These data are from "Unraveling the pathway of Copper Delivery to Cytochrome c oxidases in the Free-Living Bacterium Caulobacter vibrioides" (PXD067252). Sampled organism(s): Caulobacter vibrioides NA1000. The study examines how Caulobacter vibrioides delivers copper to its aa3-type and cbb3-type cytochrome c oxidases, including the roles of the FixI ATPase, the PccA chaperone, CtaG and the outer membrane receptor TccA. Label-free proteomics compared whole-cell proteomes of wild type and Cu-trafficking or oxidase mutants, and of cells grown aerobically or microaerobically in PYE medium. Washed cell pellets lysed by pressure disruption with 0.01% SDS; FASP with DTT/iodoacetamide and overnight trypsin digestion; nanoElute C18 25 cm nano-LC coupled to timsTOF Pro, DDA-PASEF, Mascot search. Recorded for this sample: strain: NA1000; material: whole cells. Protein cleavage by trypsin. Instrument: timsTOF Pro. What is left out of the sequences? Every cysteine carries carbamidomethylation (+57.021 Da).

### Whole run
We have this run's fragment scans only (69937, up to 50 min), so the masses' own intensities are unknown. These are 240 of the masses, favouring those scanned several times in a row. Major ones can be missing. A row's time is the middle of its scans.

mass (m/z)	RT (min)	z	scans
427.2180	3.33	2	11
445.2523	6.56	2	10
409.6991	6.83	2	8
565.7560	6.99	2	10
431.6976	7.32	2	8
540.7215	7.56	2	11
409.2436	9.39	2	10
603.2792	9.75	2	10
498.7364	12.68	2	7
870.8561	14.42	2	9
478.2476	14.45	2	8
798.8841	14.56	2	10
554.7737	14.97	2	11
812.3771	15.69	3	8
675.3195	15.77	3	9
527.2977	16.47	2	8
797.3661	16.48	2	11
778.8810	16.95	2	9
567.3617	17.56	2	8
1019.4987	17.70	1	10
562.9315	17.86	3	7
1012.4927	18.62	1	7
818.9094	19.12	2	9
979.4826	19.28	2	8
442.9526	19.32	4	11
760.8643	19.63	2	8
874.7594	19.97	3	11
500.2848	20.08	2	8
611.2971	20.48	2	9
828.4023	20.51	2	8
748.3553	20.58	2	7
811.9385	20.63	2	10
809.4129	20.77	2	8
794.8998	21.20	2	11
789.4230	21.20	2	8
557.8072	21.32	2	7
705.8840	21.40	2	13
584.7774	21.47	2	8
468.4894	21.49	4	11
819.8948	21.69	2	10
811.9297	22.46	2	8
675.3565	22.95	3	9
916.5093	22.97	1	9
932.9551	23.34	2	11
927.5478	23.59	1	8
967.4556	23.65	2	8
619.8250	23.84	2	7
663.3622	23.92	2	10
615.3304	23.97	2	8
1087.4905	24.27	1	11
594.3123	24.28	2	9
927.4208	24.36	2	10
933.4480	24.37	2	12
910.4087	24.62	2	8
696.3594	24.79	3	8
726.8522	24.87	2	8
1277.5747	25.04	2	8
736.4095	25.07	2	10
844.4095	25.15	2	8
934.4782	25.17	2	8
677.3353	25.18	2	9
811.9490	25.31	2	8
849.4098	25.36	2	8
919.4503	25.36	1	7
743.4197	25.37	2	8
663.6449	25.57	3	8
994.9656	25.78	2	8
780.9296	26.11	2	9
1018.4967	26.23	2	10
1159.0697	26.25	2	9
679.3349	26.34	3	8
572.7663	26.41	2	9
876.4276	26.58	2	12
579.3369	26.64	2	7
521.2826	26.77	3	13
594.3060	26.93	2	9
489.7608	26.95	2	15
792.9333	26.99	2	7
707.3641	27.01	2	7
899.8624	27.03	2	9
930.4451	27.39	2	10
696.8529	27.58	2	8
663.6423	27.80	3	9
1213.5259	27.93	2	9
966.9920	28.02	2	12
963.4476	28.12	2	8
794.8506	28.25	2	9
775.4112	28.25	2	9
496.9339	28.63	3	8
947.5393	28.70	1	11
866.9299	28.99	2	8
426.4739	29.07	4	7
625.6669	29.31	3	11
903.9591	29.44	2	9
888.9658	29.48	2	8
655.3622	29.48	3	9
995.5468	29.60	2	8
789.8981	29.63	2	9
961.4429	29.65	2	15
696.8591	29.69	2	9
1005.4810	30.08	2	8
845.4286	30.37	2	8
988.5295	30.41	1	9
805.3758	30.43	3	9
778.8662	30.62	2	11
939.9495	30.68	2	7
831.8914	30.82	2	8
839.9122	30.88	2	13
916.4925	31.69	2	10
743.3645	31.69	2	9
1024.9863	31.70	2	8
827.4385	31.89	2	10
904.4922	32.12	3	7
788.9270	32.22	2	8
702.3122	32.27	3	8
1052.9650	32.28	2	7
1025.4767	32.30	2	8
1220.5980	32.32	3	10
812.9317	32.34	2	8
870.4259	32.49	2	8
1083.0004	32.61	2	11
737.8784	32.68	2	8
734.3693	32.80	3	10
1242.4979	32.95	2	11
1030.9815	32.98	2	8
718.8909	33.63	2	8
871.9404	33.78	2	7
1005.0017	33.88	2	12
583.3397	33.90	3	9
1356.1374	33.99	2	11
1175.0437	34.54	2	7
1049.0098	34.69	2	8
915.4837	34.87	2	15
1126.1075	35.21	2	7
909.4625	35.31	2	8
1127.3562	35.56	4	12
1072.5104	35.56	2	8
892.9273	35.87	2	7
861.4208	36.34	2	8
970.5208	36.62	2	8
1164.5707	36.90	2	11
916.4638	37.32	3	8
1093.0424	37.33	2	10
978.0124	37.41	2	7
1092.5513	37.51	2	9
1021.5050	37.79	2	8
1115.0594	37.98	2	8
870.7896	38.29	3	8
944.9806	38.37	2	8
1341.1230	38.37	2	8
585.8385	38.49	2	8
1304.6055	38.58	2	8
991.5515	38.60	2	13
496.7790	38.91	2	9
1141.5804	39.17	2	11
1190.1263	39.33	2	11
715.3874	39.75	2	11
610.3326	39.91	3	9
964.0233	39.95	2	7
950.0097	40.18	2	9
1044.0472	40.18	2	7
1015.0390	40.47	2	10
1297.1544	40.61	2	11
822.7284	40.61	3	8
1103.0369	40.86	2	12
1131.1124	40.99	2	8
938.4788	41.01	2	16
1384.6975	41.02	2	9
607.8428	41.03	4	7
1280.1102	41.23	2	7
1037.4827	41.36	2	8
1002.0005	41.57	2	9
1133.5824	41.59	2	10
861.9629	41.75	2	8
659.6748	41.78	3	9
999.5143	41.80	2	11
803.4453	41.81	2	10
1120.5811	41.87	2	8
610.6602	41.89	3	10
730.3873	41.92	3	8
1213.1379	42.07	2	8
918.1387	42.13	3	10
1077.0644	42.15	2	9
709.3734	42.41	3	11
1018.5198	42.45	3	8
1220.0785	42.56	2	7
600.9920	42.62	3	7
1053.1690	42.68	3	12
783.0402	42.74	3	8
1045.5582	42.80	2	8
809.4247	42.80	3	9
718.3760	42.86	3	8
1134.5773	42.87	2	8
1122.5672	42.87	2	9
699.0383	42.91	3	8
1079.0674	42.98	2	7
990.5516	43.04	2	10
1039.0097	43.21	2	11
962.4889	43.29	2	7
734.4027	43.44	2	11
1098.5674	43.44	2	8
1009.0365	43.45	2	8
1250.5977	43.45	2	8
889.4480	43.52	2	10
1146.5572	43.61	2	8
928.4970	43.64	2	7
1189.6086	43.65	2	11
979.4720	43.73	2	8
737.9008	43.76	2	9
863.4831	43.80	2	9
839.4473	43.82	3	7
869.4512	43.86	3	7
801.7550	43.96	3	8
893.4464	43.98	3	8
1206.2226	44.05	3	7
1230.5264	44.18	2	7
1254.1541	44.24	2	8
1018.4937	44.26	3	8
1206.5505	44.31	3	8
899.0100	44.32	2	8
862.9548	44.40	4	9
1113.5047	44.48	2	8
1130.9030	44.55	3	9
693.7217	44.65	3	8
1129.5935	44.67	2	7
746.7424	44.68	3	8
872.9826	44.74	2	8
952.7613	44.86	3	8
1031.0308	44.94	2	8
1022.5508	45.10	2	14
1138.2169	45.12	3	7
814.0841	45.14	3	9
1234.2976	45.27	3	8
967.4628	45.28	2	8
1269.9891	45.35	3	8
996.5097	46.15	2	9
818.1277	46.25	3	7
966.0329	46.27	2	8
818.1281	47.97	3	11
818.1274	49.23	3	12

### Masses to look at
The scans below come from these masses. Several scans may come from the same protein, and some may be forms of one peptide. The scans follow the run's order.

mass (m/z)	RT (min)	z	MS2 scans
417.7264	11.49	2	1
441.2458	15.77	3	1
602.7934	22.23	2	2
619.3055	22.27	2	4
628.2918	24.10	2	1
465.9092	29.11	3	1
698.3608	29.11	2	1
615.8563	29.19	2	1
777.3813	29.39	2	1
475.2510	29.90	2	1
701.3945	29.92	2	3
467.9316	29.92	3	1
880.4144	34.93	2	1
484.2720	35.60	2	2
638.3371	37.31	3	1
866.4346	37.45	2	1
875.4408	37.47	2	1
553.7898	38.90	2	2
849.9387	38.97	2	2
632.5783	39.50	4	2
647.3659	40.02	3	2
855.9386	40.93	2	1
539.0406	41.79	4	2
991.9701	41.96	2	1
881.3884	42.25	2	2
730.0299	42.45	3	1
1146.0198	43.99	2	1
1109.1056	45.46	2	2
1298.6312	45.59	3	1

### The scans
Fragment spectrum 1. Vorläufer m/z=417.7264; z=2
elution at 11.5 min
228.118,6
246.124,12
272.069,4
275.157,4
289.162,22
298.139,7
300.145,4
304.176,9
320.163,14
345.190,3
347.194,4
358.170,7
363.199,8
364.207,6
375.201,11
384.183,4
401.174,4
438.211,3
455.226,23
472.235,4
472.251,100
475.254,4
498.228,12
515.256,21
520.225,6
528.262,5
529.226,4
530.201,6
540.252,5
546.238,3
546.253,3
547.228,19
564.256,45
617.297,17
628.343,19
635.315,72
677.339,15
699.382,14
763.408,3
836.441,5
Peptide call: AKYPAER (0.98)
From: NADH-quinone oxidoreductase chain E (nuoE, A0A0H3C808)
Annotation: 228.118 y4-NH3++, 298.139 int. PAE, 345.190 b3-H2O, 358.170 y3-NH3, 363.199 b3, 375.201 y3, 455.226 y4-NH3, 472.251 y4, 617.297 y5-H2O, 635.315 y5, 763.408 y6

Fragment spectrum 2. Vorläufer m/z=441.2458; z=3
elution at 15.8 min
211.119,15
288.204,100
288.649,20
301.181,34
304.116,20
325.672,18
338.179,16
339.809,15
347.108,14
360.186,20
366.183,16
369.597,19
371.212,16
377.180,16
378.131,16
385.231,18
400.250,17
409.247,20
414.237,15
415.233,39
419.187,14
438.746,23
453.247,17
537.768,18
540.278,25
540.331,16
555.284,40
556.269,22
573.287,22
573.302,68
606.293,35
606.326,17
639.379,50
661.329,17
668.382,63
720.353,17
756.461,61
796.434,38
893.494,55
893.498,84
Peptide call: LVSEPQKHDIR (0.99)
From: DUF4139 domain-containing protein (CCNA_01089, A0A0H3C7A5)
Annotation: 288.204 y2, 438.746 y7-NH3++, 540.278 y4, 555.284 y9++, 606.293 int. PQKHD, 668.382 y5, 796.434 y6, 893.494 y7

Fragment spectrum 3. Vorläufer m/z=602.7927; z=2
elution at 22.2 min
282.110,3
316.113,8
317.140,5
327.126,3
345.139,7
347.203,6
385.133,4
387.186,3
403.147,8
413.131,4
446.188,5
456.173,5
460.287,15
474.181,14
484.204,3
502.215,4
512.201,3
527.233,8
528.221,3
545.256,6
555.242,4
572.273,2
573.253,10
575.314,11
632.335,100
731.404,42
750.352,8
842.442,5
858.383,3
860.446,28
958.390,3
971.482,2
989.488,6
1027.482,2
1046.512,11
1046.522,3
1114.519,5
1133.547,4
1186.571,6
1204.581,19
Peptide call: ASGEEVGDITAR (0.99)
From: 3-phosphoshikimate 1-carboxyvinyltransferase (aroA, B8H6A8)
Annotation: 316.113 int. GEE, 327.126 b4-H2O, 345.139 b4, 347.203 y3, 387.186 int. GDIT, 403.147 int. SGEE, 446.188 a5, 456.173 b5-H2O, 460.287 y4, 474.181 b5, 545.256 a6, 555.242 b6-H2O, 573.253 b6, 575.314 y5, 632.335 y6, 731.404 y7, 842.442 y8-H2O, 858.383 b9, 860.446 y8, 971.482 y9-H2O, 989.488 y9, 1046.512 y10, 1133.547 y11, 1204.581 p

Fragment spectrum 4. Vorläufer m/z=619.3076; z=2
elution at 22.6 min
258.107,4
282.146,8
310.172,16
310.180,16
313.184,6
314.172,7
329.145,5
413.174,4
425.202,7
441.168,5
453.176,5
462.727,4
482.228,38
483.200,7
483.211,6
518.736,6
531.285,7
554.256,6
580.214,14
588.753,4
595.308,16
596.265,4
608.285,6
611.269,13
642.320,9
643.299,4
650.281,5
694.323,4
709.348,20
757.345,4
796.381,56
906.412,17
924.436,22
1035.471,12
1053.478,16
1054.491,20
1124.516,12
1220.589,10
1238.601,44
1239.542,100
Peptide call: LAEQSNLGDYK (0.99)
From: DUF4139 domain-containing protein (CCNA_01089, A0A0H3C7A5)
Annotation: 258.107 int. EQ, 310.172 y2, 314.172 b3, 329.145 int. AEQ, 425.202 y3, 462.727 y8++, 482.228 y4, 518.736 y9-NH3++, 554.256 y10-NH3++, 595.308 y5, 643.299 b6, 709.348 y6, 796.381 y7, 924.436 y8, 1035.471 y9-H2O, 1053.478 y9, 1124.516 y10

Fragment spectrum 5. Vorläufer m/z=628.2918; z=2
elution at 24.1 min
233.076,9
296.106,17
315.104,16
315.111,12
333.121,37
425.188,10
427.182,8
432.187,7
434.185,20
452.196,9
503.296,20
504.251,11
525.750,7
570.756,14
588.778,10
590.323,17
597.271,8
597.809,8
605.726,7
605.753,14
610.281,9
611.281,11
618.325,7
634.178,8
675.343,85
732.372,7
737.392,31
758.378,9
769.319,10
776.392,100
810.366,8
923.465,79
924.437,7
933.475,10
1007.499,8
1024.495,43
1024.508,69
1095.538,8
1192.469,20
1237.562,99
Peptide call: CATFTGDQSLR (0.99)
From: 3-phosphoshikimate 1-carboxyvinyltransferase (aroA, B8H6A8)
Annotation: 315.111 b3-H2O, 333.121 b3, 503.296 y4, 504.251 y9-NH3++, 618.325 y5, 675.343 y6, 758.378 y7-H2O, 776.392 y7, 923.465 y8, 1007.499 y9-NH3, 1024.508 y9, 1095.538 y10

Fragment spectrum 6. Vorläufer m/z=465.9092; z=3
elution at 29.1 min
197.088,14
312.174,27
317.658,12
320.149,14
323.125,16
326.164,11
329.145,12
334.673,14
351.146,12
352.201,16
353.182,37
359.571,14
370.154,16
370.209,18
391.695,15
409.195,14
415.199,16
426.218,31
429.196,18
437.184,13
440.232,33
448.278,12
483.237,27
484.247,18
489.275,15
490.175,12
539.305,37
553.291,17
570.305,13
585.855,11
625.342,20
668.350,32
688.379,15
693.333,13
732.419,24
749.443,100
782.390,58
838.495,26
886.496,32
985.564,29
Peptide call: QQLMINELNHR (0.99)
From: histidine kinase (CCNA_01755, A0A0H3CA83)
Annotation: 312.174 y2, 326.164 y5-NH3++, 334.673 y5++, 352.201 b3-H2O, 353.182 b3-NH3, 370.209 b3, 391.695 y6++, 409.195 y3-NH3, 426.218 y3, 483.237 b4-H2O, 539.305 y4, 570.305 y9++, 668.350 y5, 782.390 y6

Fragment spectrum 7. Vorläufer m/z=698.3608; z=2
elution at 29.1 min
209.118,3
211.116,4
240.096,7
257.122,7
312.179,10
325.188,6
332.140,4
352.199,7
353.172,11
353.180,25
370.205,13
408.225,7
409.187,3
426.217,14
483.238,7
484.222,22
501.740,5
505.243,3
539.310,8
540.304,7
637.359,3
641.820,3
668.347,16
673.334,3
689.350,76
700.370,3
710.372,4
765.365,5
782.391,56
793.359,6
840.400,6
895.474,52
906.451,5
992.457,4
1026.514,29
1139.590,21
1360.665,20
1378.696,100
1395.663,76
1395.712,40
Same neutral mass as scan 6, at another charge and at about the same time. Shared peaks include scan 6's b3, y2, y3, y4, y5 and y6.
Peptide call: QQLMINELNHR (0.99)
From: histidine kinase (CCNA_01755, A0A0H3CA83)
Annotation: 240.096 b2-NH3, 257.122 b2, 312.179 y2, 352.199 b3-H2O, 353.180 b3-NH3, 370.205 b3, 409.187 y3-NH3, 426.217 y3, 483.238 b4-H2O, 484.222 b4-NH3, 505.243 y8-NH3++, 539.310 y4, 668.347 y5, 689.350 p-H2O++, 710.372 b6-H2O, 765.365 y6-NH3, 782.391 y6, 840.400 b7-NH3, 895.474 y7, 1026.514 y8, 1139.590 y9, 1395.712 p

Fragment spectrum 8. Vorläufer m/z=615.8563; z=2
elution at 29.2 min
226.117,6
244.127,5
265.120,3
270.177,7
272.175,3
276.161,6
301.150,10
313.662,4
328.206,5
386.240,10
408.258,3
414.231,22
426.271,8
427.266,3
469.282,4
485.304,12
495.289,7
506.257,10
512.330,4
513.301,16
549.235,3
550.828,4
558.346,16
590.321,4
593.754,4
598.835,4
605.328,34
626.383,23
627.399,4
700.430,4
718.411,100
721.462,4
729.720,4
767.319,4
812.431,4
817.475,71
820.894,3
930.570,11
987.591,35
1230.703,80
Peptide call: DKGLVLVTETR (0.99)
From: DUF4139 domain-containing protein (CCNA_01089, A0A0H3C7A5)
Annotation: 226.117 b2-H2O, 244.127 b2, 276.161 y2, 301.150 b3, 386.240 a4, 414.231 b4, 485.304 a5, 495.289 b5-H2O, 506.257 y4, 513.301 b5, 558.346 y10++, 605.328 y5, 626.383 b6, 718.411 y6, 817.475 y7, 930.570 y8, 987.591 y9, 1230.703 p

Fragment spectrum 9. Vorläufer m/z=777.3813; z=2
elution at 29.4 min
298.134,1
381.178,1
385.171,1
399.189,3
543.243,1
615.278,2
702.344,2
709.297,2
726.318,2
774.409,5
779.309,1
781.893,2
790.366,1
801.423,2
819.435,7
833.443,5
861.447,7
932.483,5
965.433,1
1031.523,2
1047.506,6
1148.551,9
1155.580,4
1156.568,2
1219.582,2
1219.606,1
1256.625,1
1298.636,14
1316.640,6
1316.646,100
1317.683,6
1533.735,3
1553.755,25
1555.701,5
Peptide call: PEATPEGAEAGQAGIR (0.60)
From: Protein-export protein SecB (secB, B8GW20), if the peptide is right
Annotation: 381.178 b4-H2O, 399.189 b4, 801.423 y8, 1155.580 y12, 1256.625 y13, 1553.755 p

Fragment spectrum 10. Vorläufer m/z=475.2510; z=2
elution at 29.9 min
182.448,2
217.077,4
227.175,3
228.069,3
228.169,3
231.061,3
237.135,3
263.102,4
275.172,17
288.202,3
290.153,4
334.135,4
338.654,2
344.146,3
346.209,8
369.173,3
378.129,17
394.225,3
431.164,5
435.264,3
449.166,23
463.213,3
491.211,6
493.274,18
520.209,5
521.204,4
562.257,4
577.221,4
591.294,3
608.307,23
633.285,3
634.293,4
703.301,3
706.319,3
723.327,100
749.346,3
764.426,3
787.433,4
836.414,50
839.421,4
Peptide call: ILDDFAAGK (0.99)
From: NADH-quinone oxidoreductase chain E (nuoE, A0A0H3C808)
Annotation: 227.175 b2, 231.061 int. DD, 263.102 int. DF, 275.172 y3, 344.146 int. LDD, 346.209 y4, 378.129 int. DDF, 449.166 int. DDFA, 491.211 int. LDDF, 493.274 y5, 608.307 y6, 723.327 y7, 836.414 y8

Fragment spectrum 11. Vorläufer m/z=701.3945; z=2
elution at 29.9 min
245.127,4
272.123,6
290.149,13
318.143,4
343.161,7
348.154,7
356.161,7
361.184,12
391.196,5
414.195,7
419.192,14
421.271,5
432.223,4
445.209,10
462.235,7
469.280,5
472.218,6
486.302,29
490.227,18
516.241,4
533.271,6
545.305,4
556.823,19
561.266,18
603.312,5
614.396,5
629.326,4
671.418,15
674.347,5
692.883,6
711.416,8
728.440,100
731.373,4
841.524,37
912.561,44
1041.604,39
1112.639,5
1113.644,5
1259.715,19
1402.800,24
Peptide call: AAFAEALGGKPITR (0.99)
From: Zinc metallohydrolase, glyoxalase II family (CCNA_00399, A0A0H3C3I8)
Annotation: 272.123 int. AEA, 290.149 b3, 348.154 int. FAE, 361.184 b4, 419.192 int. AFAE, 462.235 a5, 469.280 y4-NH3, 472.218 b5-H2O, 486.302 y4, 490.227 b5, 533.271 a6, 556.823 y11++, 561.266 b6, 614.396 y5, 671.418 y6, 674.347 b7, 692.883 p-NH3++, 711.416 y7-NH3, 728.440 y7, 731.373 b8, 841.524 y8, 912.561 y9, 1041.604 y10, 1112.639 y11, 1113.644 y11 iso1, 1259.715 y12

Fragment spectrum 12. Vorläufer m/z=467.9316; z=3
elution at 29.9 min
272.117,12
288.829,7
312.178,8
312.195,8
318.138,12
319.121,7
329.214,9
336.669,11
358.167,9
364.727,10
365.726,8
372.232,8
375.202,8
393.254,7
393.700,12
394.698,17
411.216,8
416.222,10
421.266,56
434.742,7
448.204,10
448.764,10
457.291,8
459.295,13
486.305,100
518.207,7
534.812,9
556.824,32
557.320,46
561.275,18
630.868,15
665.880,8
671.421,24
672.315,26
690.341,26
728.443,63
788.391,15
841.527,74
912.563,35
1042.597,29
Same neutral mass as scan 11, at another charge and at about the same time. Recurring here: scan 11's b6, y4, y6, y7, y8, y9 and y11++.
Peptide call: AAFAEALGGKPITR (0.99)
From: Zinc metallohydrolase, glyoxalase II family (CCNA_00399, A0A0H3C3I8)
Annotation: 312.195 int. PIT, 364.727 y7++, 421.266 y8++, 486.305 y4, 556.824 y11++, 561.275 b6, 665.880 y13++, 671.421 y6, 728.443 y7, 788.391 b9, 841.527 y8, 912.563 y9

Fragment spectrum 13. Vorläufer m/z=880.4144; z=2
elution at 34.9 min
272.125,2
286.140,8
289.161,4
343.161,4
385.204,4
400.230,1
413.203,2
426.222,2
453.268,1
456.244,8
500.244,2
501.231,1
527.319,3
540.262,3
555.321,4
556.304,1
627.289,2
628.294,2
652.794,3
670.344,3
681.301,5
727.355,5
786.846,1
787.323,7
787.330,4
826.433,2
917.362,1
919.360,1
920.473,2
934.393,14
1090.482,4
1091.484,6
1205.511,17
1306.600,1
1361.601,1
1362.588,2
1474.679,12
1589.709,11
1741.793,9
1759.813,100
Peptide call: AVDLGVDGVFCSNHGGR (0.99)
From: Lactate 2-monooxygenase (CCNA_01462, A0A0H3C9F1)
Annotation: 272.125 int. GVD, 286.140 b3, 289.161 y3, 385.204 int. VDLG, 426.222 y4, 456.244 b5, 527.319 a6, 540.262 y5, 555.321 b6, 627.289 y6, 652.794 y12++, 670.344 b7, 681.301 y13++, 727.355 b8, 786.846 y15-NH3++, 787.330 y7, 826.433 b9, 917.362 y8-NH3, 934.393 y8, 1090.482 y10, 1205.511 y11, 1361.601 y13, 1474.679 y14, 1589.709 y15, 1759.813 p

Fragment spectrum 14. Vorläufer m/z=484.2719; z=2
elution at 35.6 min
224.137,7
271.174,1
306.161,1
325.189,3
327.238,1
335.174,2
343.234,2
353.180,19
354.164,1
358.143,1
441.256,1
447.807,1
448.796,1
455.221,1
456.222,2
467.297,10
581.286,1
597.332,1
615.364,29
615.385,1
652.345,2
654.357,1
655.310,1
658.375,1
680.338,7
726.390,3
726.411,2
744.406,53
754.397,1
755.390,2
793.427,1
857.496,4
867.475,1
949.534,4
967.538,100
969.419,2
Peptide call: unassigned

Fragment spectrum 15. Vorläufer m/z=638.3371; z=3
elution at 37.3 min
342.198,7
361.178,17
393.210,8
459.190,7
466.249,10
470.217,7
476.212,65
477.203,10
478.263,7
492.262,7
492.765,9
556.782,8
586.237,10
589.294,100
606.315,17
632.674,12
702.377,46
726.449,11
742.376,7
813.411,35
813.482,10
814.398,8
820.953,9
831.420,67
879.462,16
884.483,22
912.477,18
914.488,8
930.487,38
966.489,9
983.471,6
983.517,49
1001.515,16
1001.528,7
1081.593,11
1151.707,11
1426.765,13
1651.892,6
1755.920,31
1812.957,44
Peptide call: VKVGGEDGAVAVELLDEGR (0.99)
From: propionyl-CoA carboxylase (CCNA_02261, A0A0H3CA85)
Annotation: 361.178 y3, 476.212 y4, 492.262 b11++, 589.294 y5, 606.315 b13++, 702.377 y6, 742.376 b8, 813.411 b9, 814.398 y7-NH3, 831.420 y7, 884.483 a10, 912.477 b10, 930.487 y8, 966.489 b11-NH3, 983.517 b11, 1001.528 y9
Probably co-isolated: TGDTLCDPLKSPVILER (3+), giving 726.449 y6, 813.482 y7, 1151.707 y10, 1426.765 y12, 1755.920 y15, 1812.957 y16

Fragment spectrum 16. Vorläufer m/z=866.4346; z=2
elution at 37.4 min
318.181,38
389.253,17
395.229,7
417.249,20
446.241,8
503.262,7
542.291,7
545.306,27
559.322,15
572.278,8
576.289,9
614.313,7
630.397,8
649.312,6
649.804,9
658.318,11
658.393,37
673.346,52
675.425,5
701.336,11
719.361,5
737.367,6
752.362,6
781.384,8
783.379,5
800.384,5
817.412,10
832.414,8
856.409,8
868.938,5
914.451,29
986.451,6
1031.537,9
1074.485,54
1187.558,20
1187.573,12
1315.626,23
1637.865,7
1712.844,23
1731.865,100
Peptide call: VAFVQLCGTT(-18.01)PCQLR (0.45) or VAFVQLCGT(-18.01)TPCQLR (0.40)
From: NADH-quinone oxidoreductase chain E (nuoE, A0A0H3C808)
Annotation (first sequence): 318.181 b3, 389.253 a4, 417.249 b4, 446.241 int. AFVQ, 545.306 b5, 576.289 y4, 630.397 a6, 649.312 y11-H2O++, 649.804 y11-NH3++, 658.318 y11++, 658.393 b6, 673.346 y5, 781.384 y13++, 914.451 y8, 1074.485 y9, 1187.573 y10, 1315.626 y11, 1731.865 p

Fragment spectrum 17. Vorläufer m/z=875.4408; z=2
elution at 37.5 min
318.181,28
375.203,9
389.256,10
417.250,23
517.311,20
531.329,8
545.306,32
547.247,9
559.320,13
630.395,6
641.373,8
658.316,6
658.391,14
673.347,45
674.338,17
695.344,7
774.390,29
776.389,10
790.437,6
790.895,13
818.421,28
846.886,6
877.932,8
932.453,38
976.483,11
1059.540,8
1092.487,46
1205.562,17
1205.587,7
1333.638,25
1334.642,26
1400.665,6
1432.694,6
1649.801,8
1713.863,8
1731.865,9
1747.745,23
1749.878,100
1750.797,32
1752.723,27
Peptide call: VAFVQLCGTTPCQLR (0.99)
From: NADH-quinone oxidoreductase chain E (nuoE, A0A0H3C808)
Annotation: 318.181 b3, 375.203 int. FVQ, 389.256 a4, 417.250 b4, 517.311 a5, 545.306 b5, 630.395 a6, 641.373 b6-NH3, 658.316 y11-H2O++, 658.391 b6, 673.347 y5, 774.390 y6, 818.421 b7, 932.453 y8, 976.483 b9, 1059.540 b10-H2O, 1092.487 y9, 1205.587 y10, 1333.638 y11, 1334.642 b12, 1432.694 y12, 1749.878 p

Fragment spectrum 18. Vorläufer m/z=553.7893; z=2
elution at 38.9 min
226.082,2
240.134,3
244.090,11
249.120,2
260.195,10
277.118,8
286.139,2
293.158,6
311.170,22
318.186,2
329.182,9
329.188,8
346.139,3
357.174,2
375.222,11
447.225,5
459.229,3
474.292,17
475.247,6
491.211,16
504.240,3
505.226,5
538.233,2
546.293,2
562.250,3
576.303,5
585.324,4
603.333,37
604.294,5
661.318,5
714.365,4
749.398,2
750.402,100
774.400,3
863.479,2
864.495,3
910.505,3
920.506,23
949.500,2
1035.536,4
Peptide call: ADGLFEVDLK (0.99)
From: Protein-export protein SecB (secB, B8GW20)
Annotation: 226.082 b3-H2O, 244.090 b3, 249.120 int. FE-CO, 260.195 y2, 277.118 int. FE, 286.139 int. DGL, 329.182 a4, 357.174 b4, 375.222 y3, 474.292 y4, 491.211 int. FEVD, 504.240 b5, 585.324 y5-H2O, 603.333 y5, 750.402 y6, 863.479 y7, 920.506 y8, 1035.536 y9

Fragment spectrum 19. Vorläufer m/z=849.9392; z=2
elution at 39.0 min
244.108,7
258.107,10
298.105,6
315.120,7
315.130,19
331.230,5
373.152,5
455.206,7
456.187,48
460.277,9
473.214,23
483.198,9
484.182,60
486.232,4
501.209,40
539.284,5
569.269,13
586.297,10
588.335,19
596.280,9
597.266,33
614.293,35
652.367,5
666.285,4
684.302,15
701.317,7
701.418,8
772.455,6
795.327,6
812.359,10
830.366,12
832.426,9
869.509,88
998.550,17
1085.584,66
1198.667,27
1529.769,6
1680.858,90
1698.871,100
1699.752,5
Peptide call: QEGWISEPAIQEIAK (0.99)
From: NADH-quinone oxidoreductase chain E (nuoE, A0A0H3C808)
Annotation: 244.108 int. GW, 258.107 b2, 298.105 b3-NH3, 315.130 b3, 331.230 y3, 373.152 int. EGW, 460.277 y4, 473.214 a4, 483.198 b4-H2O, 484.182 b4-NH3, 486.232 int. EGWI, 501.209 b4, 539.284 int. PAIQE, 586.297 a5, 588.335 y5, 596.280 b5-H2O, 597.266 b5-NH3, 614.293 b5, 652.367 int. PAIQEI, 684.302 b6-NH3, 701.418 y6, 772.455 y7, 812.359 b7-H2O, 830.366 b7, 869.509 y8, 998.550 y9, 1085.584 y10, 1198.667 y11, 1698.871 p

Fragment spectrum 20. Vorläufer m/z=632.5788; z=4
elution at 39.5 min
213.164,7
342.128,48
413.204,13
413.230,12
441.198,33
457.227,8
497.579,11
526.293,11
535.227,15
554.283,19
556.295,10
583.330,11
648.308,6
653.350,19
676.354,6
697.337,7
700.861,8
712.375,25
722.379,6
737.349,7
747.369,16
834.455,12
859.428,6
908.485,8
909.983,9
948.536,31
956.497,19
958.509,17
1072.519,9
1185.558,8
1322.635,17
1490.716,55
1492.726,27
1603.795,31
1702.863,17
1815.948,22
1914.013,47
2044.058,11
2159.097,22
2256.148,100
Peptide call: ATVPDEVIVLPAHNDPFEGLHTR (0.99)
From: Zinc metallohydrolase, glyoxalase II family (CCNA_00399, A0A0H3C3I8)
Annotation: 342.128 int. PDE, 413.204 int. TVPD, 413.230 y3, 441.198 int. VPDE, 457.227 int. DEVI, 497.579 y13+++, 535.227 int. PAHND, 554.283 int. PDEVI, 583.330 y5, 653.350 int. PDEVIV, 697.337 y12++, 712.375 y6, 737.349 y13-NH3++, 859.428 y7, 908.485 b17++, 956.497 y8, 1185.558 y10, 1322.635 y11, 1490.716 y13, 1603.795 y14, 1702.863 y15, 1815.948 b17, 2044.058 y18, 2159.097 y19, 2256.148 y20

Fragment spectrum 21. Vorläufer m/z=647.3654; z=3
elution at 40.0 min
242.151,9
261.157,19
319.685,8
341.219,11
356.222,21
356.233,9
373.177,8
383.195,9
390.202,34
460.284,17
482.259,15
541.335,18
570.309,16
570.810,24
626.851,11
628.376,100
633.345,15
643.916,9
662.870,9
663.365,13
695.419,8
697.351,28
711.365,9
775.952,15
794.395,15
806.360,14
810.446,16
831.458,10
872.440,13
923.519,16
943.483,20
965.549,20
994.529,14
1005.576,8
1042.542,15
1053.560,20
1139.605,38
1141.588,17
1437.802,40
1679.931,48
Peptide call: FLEILGKPVAEDPATAIR (0.99)
From: Lactate 2-monooxygenase (CCNA_01462, A0A0H3C9F1)
Annotation: 261.157 b2, 390.202 b3, 460.284 y4, 570.309 y11++, 628.376 y6, 662.870 y13++, 775.952 y15++, 831.458 y16-H2O++, 872.440 y8, 943.483 y9, 1042.542 y10, 1139.605 y11, 1437.802 y14, 1679.931 y16

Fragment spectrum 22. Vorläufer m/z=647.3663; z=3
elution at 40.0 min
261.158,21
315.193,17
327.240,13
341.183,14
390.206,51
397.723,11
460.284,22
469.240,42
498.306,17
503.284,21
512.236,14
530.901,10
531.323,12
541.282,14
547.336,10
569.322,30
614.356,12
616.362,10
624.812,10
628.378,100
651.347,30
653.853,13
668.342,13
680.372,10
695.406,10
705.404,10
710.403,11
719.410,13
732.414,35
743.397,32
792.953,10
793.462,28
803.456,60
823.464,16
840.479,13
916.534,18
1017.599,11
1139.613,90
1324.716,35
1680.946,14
Same precursor as scan 21 and at about the same time. Shared peaks include that scan's b2, b3, y4, y6 and y11.
Peptide call: FLEILGKPVAEDPATAIR (0.99)
From: Lactate 2-monooxygenase (CCNA_01462, A0A0H3C9F1)
Annotation: 261.158 b2, 341.183 int. PATA, 390.206 b3, 460.284 y4, 503.284 b4, 512.236 int. PVAED, 531.323 y5, 616.362 b5, 628.378 y6, 653.853 y13-H2O++, 710.403 y14-H2O++, 719.410 y14++, 743.397 y7, 840.479 y16++, 1139.613 y11, 1324.716 y13

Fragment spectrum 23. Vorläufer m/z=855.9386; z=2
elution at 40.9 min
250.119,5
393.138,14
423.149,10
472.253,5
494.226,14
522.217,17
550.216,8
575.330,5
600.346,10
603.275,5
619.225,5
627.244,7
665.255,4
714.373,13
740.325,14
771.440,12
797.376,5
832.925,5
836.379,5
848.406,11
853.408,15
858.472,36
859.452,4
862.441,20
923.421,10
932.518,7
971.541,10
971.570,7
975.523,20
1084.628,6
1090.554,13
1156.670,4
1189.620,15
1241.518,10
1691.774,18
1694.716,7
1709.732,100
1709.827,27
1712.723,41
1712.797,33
Peptide call: NYDYALLSPGTLVER (0.90)
From: DUF4139 domain-containing protein (CCNA_01089, A0A0H3C7A5)
Annotation: 250.119 a2, 393.138 b3, 600.346 y5-NH3, 627.244 b5, 740.325 b6, 771.440 y7, 836.379 b7-NH3, 853.408 b7, 858.472 y8, 923.421 b8-NH3, 971.541 y9, 1084.628 y10

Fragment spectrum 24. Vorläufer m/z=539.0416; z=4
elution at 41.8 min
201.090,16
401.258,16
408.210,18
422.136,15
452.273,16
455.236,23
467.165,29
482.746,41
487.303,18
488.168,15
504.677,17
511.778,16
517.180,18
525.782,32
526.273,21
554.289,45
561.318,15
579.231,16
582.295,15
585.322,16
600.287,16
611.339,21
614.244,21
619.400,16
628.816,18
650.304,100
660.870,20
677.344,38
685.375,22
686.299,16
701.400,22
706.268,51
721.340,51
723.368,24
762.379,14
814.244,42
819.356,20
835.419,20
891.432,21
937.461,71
Peptide call: VIVTHLHPDHIGLAGWMTR (0.90)
From: Zinc metallohydrolase, glyoxalase II family (CCNA_00399, A0A0H3C3I8)
Annotation: 628.816 y11++, 650.304 y5, 677.344 y12++, 685.375 y18+++, 721.340 y6

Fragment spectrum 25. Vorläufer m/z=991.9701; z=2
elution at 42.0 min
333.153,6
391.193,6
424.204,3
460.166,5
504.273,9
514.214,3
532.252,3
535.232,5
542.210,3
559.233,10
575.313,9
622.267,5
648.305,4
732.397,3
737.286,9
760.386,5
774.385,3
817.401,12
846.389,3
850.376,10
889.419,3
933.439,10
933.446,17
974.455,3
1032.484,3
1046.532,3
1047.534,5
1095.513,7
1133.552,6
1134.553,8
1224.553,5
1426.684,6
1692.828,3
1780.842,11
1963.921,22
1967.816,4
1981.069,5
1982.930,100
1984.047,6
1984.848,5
Peptide call: MAFGQSDLSIN(+0.98)GWAIESR (0.90)
From: propionyl-CoA carboxylase (CCNA_02261, A0A0H3CA85)
Annotation: 333.153 int. FGQ, 391.193 y3, 504.273 y4, 535.232 b5, 575.313 y5, 622.267 b6, 737.286 b7, 817.401 y15++, 850.376 b8, 933.446 y8, 1032.484 b10-H2O, 1046.532 y9, 1133.552 y10, 1134.553 y10 iso1, 1780.842 y16, 1982.930 p

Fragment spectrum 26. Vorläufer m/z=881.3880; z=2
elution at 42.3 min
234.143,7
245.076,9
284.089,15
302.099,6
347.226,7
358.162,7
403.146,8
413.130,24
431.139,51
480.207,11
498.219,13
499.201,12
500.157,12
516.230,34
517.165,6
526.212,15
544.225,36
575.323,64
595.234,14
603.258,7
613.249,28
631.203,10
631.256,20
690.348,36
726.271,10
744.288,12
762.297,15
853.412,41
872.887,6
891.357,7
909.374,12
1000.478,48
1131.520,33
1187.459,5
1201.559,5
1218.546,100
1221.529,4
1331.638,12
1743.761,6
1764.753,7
Peptide call: EGDEISMFYDPMISK (0.99)
From: propionyl-CoA carboxylase (CCNA_02261, A0A0H3CA85)
Annotation: 234.143 y2, 245.076 int. DE, 284.089 b3-H2O, 302.099 b3, 347.226 y3, 358.162 int. DEI, 403.146 a4, 413.130 b4-H2O, 431.139 b4, 516.230 a5, 526.212 b5-H2O, 544.225 b5, 575.323 y5, 603.258 a6, 613.249 b6-H2O, 631.256 b6, 690.348 y6, 744.288 b7-H2O, 762.297 b7, 853.412 y7, 891.357 b8-H2O, 909.374 b8, 1000.478 y8, 1131.520 y9, 1187.459 b10, 1218.546 y10, 1331.638 y11

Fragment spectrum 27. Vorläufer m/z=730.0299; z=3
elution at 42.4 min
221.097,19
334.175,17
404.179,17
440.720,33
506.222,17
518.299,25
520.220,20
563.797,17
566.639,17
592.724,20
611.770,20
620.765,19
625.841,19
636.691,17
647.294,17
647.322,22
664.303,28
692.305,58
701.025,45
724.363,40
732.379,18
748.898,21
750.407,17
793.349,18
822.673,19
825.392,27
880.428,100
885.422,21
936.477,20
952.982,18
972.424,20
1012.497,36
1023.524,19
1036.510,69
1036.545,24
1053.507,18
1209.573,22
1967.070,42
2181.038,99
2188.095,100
Peptide call: SPTYGWTFIVGVPHDELNR (0.90)
From: histidine kinase (CCNA_01755, A0A0H3CA83)
Annotation: 440.720 y7++, 506.222 b5, 692.305 b6, 701.025 y18+++, 724.363 p-NH3+++, 748.898 y13++, 793.349 b7, 880.428 y7, 1036.510 y9, 1053.507 b9, 1209.573 b11, 2188.095 p

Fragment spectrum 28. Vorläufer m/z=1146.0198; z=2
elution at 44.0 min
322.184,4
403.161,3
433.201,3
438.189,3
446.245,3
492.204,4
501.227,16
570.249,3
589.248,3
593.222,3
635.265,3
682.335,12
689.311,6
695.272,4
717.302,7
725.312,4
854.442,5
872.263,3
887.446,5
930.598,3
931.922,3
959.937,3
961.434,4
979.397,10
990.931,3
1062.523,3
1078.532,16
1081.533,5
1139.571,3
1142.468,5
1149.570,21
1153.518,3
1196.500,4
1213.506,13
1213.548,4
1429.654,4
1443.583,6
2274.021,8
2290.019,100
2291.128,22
Peptide call: GDLSGASEFDYAPEGLTCVFR (0.90)
From: histidine kinase (CCNA_01755, A0A0H3CA83)
Annotation: 322.184 y2, 501.227 b6, 570.249 b7-H2O, 682.335 y5, 689.311 a8, 717.302 b8, 959.937 y17++, 979.397 b10, 1078.532 y9, 1142.468 b11, 1149.570 y10, 1213.506 b12

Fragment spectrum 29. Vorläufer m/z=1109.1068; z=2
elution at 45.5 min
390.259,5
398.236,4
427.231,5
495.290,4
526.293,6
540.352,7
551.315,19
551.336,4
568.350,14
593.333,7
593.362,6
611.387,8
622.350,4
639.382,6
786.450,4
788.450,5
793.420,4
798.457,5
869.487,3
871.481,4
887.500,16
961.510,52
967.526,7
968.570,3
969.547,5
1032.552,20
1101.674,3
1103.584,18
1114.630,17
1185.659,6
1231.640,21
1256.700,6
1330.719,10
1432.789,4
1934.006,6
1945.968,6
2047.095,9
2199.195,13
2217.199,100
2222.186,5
Peptide call: AVLNGLAFTVQAAPAAEGFTIR (0.99)
From: propionyl-CoA carboxylase (CCNA_02261, A0A0H3CA85)
Annotation: 398.236 b4, 540.352 a6, 551.315 b6-NH3, 568.350 b6, 593.333 y5, 611.387 a7, 622.350 b7-NH3, 639.382 b7, 786.450 b8, 793.420 y7, 869.487 b9-H2O, 887.500 b9, 961.510 y9, 967.526 y19++, 968.570 b10-H2O, 969.547 b10-NH3, 1032.552 y10, 1103.584 y11, 1114.630 b11, 1185.659 b12, 1231.640 y12, 1256.700 b13, 1330.719 y13, 1934.006 y19, 2047.095 y20, 2217.199 p

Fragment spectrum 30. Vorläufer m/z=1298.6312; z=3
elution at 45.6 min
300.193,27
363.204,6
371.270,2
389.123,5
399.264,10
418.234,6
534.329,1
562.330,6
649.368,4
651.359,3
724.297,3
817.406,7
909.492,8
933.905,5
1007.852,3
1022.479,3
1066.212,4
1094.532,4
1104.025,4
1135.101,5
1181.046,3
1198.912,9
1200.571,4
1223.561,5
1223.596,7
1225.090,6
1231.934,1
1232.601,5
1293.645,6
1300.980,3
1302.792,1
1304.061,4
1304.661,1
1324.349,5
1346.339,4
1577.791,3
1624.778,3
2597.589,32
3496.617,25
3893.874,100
Peptide call: TVVVYSDADAGSLAVEMADETVHIGASPANQSYLVADK (0.60)
From: propionyl-CoA carboxylase (CCNA_02261, A0A0H3CA85), if the peptide is right
Annotation: 300.193 b3, 371.270 a4, 399.264 b4, 562.330 b5, 649.368 b6, 817.406 b8-H2O, 1181.046 b23++, 1198.912 y35+++, 1223.596 y23++, 1231.934 y36+++, 1577.791 b16

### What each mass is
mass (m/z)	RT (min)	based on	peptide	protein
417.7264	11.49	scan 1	AKYPAER	nuoE
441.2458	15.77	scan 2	LVSEPQKHDIR	DUF4139 domain-containing protein (A0A0H3C7A5)
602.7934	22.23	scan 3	ASGEEVGDITAR	aroA
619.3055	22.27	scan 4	LAEQSNLGDYK	DUF4139 domain-containing protein (A0A0H3C7A5)
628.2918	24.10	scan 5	CATFTGDQSLR	aroA
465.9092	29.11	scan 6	QQLMINELNHR	histidine kinase (A0A0H3CA83)
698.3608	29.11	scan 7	QQLMINELNHR	histidine kinase (A0A0H3CA83)
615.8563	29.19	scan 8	DKGLVLVTETR	DUF4139 domain-containing protein (A0A0H3C7A5)
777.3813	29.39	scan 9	PEATPEGAEAGQAGIR (uncertain)	secB, if the peptide is right
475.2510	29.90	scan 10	ILDDFAAGK	nuoE
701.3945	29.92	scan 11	AAFAEALGGKPITR	Zinc metallohydrolase, glyoxalase II family (A0A0H3C3I8)
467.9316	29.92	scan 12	AAFAEALGGKPITR	Zinc metallohydrolase, glyoxalase II family (A0A0H3C3I8)
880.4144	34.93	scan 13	AVDLGVDGVFCSNHGGR	Lactate 2-monooxygenase (A0A0H3C9F1)
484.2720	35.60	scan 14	unassigned	-
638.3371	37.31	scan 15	VKVGGEDGAVAVELLDEGR	propionyl-CoA carboxylase (A0A0H3CA85)
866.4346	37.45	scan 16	VAFVQLCGTT(-18.01)PCQLR (site uncertain)	nuoE
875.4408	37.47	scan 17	VAFVQLCGTTPCQLR	nuoE
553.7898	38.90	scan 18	ADGLFEVDLK	secB
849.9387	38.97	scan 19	QEGWISEPAIQEIAK	nuoE
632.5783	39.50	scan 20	ATVPDEVIVLPAHNDPFEGLHTR	Zinc metallohydrolase, glyoxalase II family (A0A0H3C3I8)
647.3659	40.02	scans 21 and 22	FLEILGKPVAEDPATAIR	Lactate 2-monooxygenase (A0A0H3C9F1)
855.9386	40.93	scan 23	NYDYALLSPGTLVER	DUF4139 domain-containing protein (A0A0H3C7A5)
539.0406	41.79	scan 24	VIVTHLHPDHIGLAGWMTR	Zinc metallohydrolase, glyoxalase II family (A0A0H3C3I8)
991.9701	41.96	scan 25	MAFGQSDLSIN(+0.98)GWAIESR	propionyl-CoA carboxylase (A0A0H3CA85)
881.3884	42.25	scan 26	EGDEISMFYDPMISK	propionyl-CoA carboxylase (A0A0H3CA85)
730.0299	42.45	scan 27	SPTYGWTFIVGVPHDELNR	histidine kinase (A0A0H3CA83)
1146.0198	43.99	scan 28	GDLSGASEFDYAPEGLTCVFR	histidine kinase (A0A0H3CA83)
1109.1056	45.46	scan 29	AVLNGLAFTVQAAPAAEGFTIR	propionyl-CoA carboxylase (A0A0H3CA85)
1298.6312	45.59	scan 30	TVVVYSDADAGSLAVEMADETVHIGASPANQSYLVADK (uncertain)	propionyl-CoA carboxylase (A0A0H3CA85), if the peptide is right

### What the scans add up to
- Scans 1, 10, 16, 17 and 19: 4 peptides of NADH-quinone oxidoreductase chain E (nuoE, A0A0H3C808). These scans cover residues 29-35, 50-64, 91-105 and 165-173 of its 228 residues.
- Scans 2, 4, 8 and 23: 4 peptides of DUF4139 domain-containing protein (CCNA_01089, A0A0H3C7A5). These scans cover residues 92-102, 140-154, 357-367 and 527-537 of its 563 residues.
- Scans 3 and 5: 2 peptides of 3-phosphoshikimate 1-carboxyvinyltransferase (aroA, B8H6A8). These scans cover residues 111-121 and 293-304 of its 443 residues.
- Scans 6, 7, 27 and 28: 3 peptides of histidine kinase (CCNA_01755, A0A0H3CA83). These scans cover residues 254-272, 361-371 and 521-541 of its 550 residues.
- Scans 11, 12, 20 and 24: 3 peptides of Zinc metallohydrolase, glyoxalase II family (CCNA_00399, A0A0H3C3I8). These scans cover residues 87-119 and 262-284 of its 365 residues.
- Scans 13, 21 and 22: 2 peptides of Lactate 2-monooxygenase (CCNA_01462, A0A0H3C9F1). These scans cover residues 214-231 and 271-287 of its 391 residues.
- Scans 15, 25, 26 and 29: 4 peptides of propionyl-CoA carboxylase (CCNA_02261, A0A0H3CA85). These scans cover residues 321-338, 383-397, 512-530 and 548-569 of its 669 residues. Scan 30 may belong here too.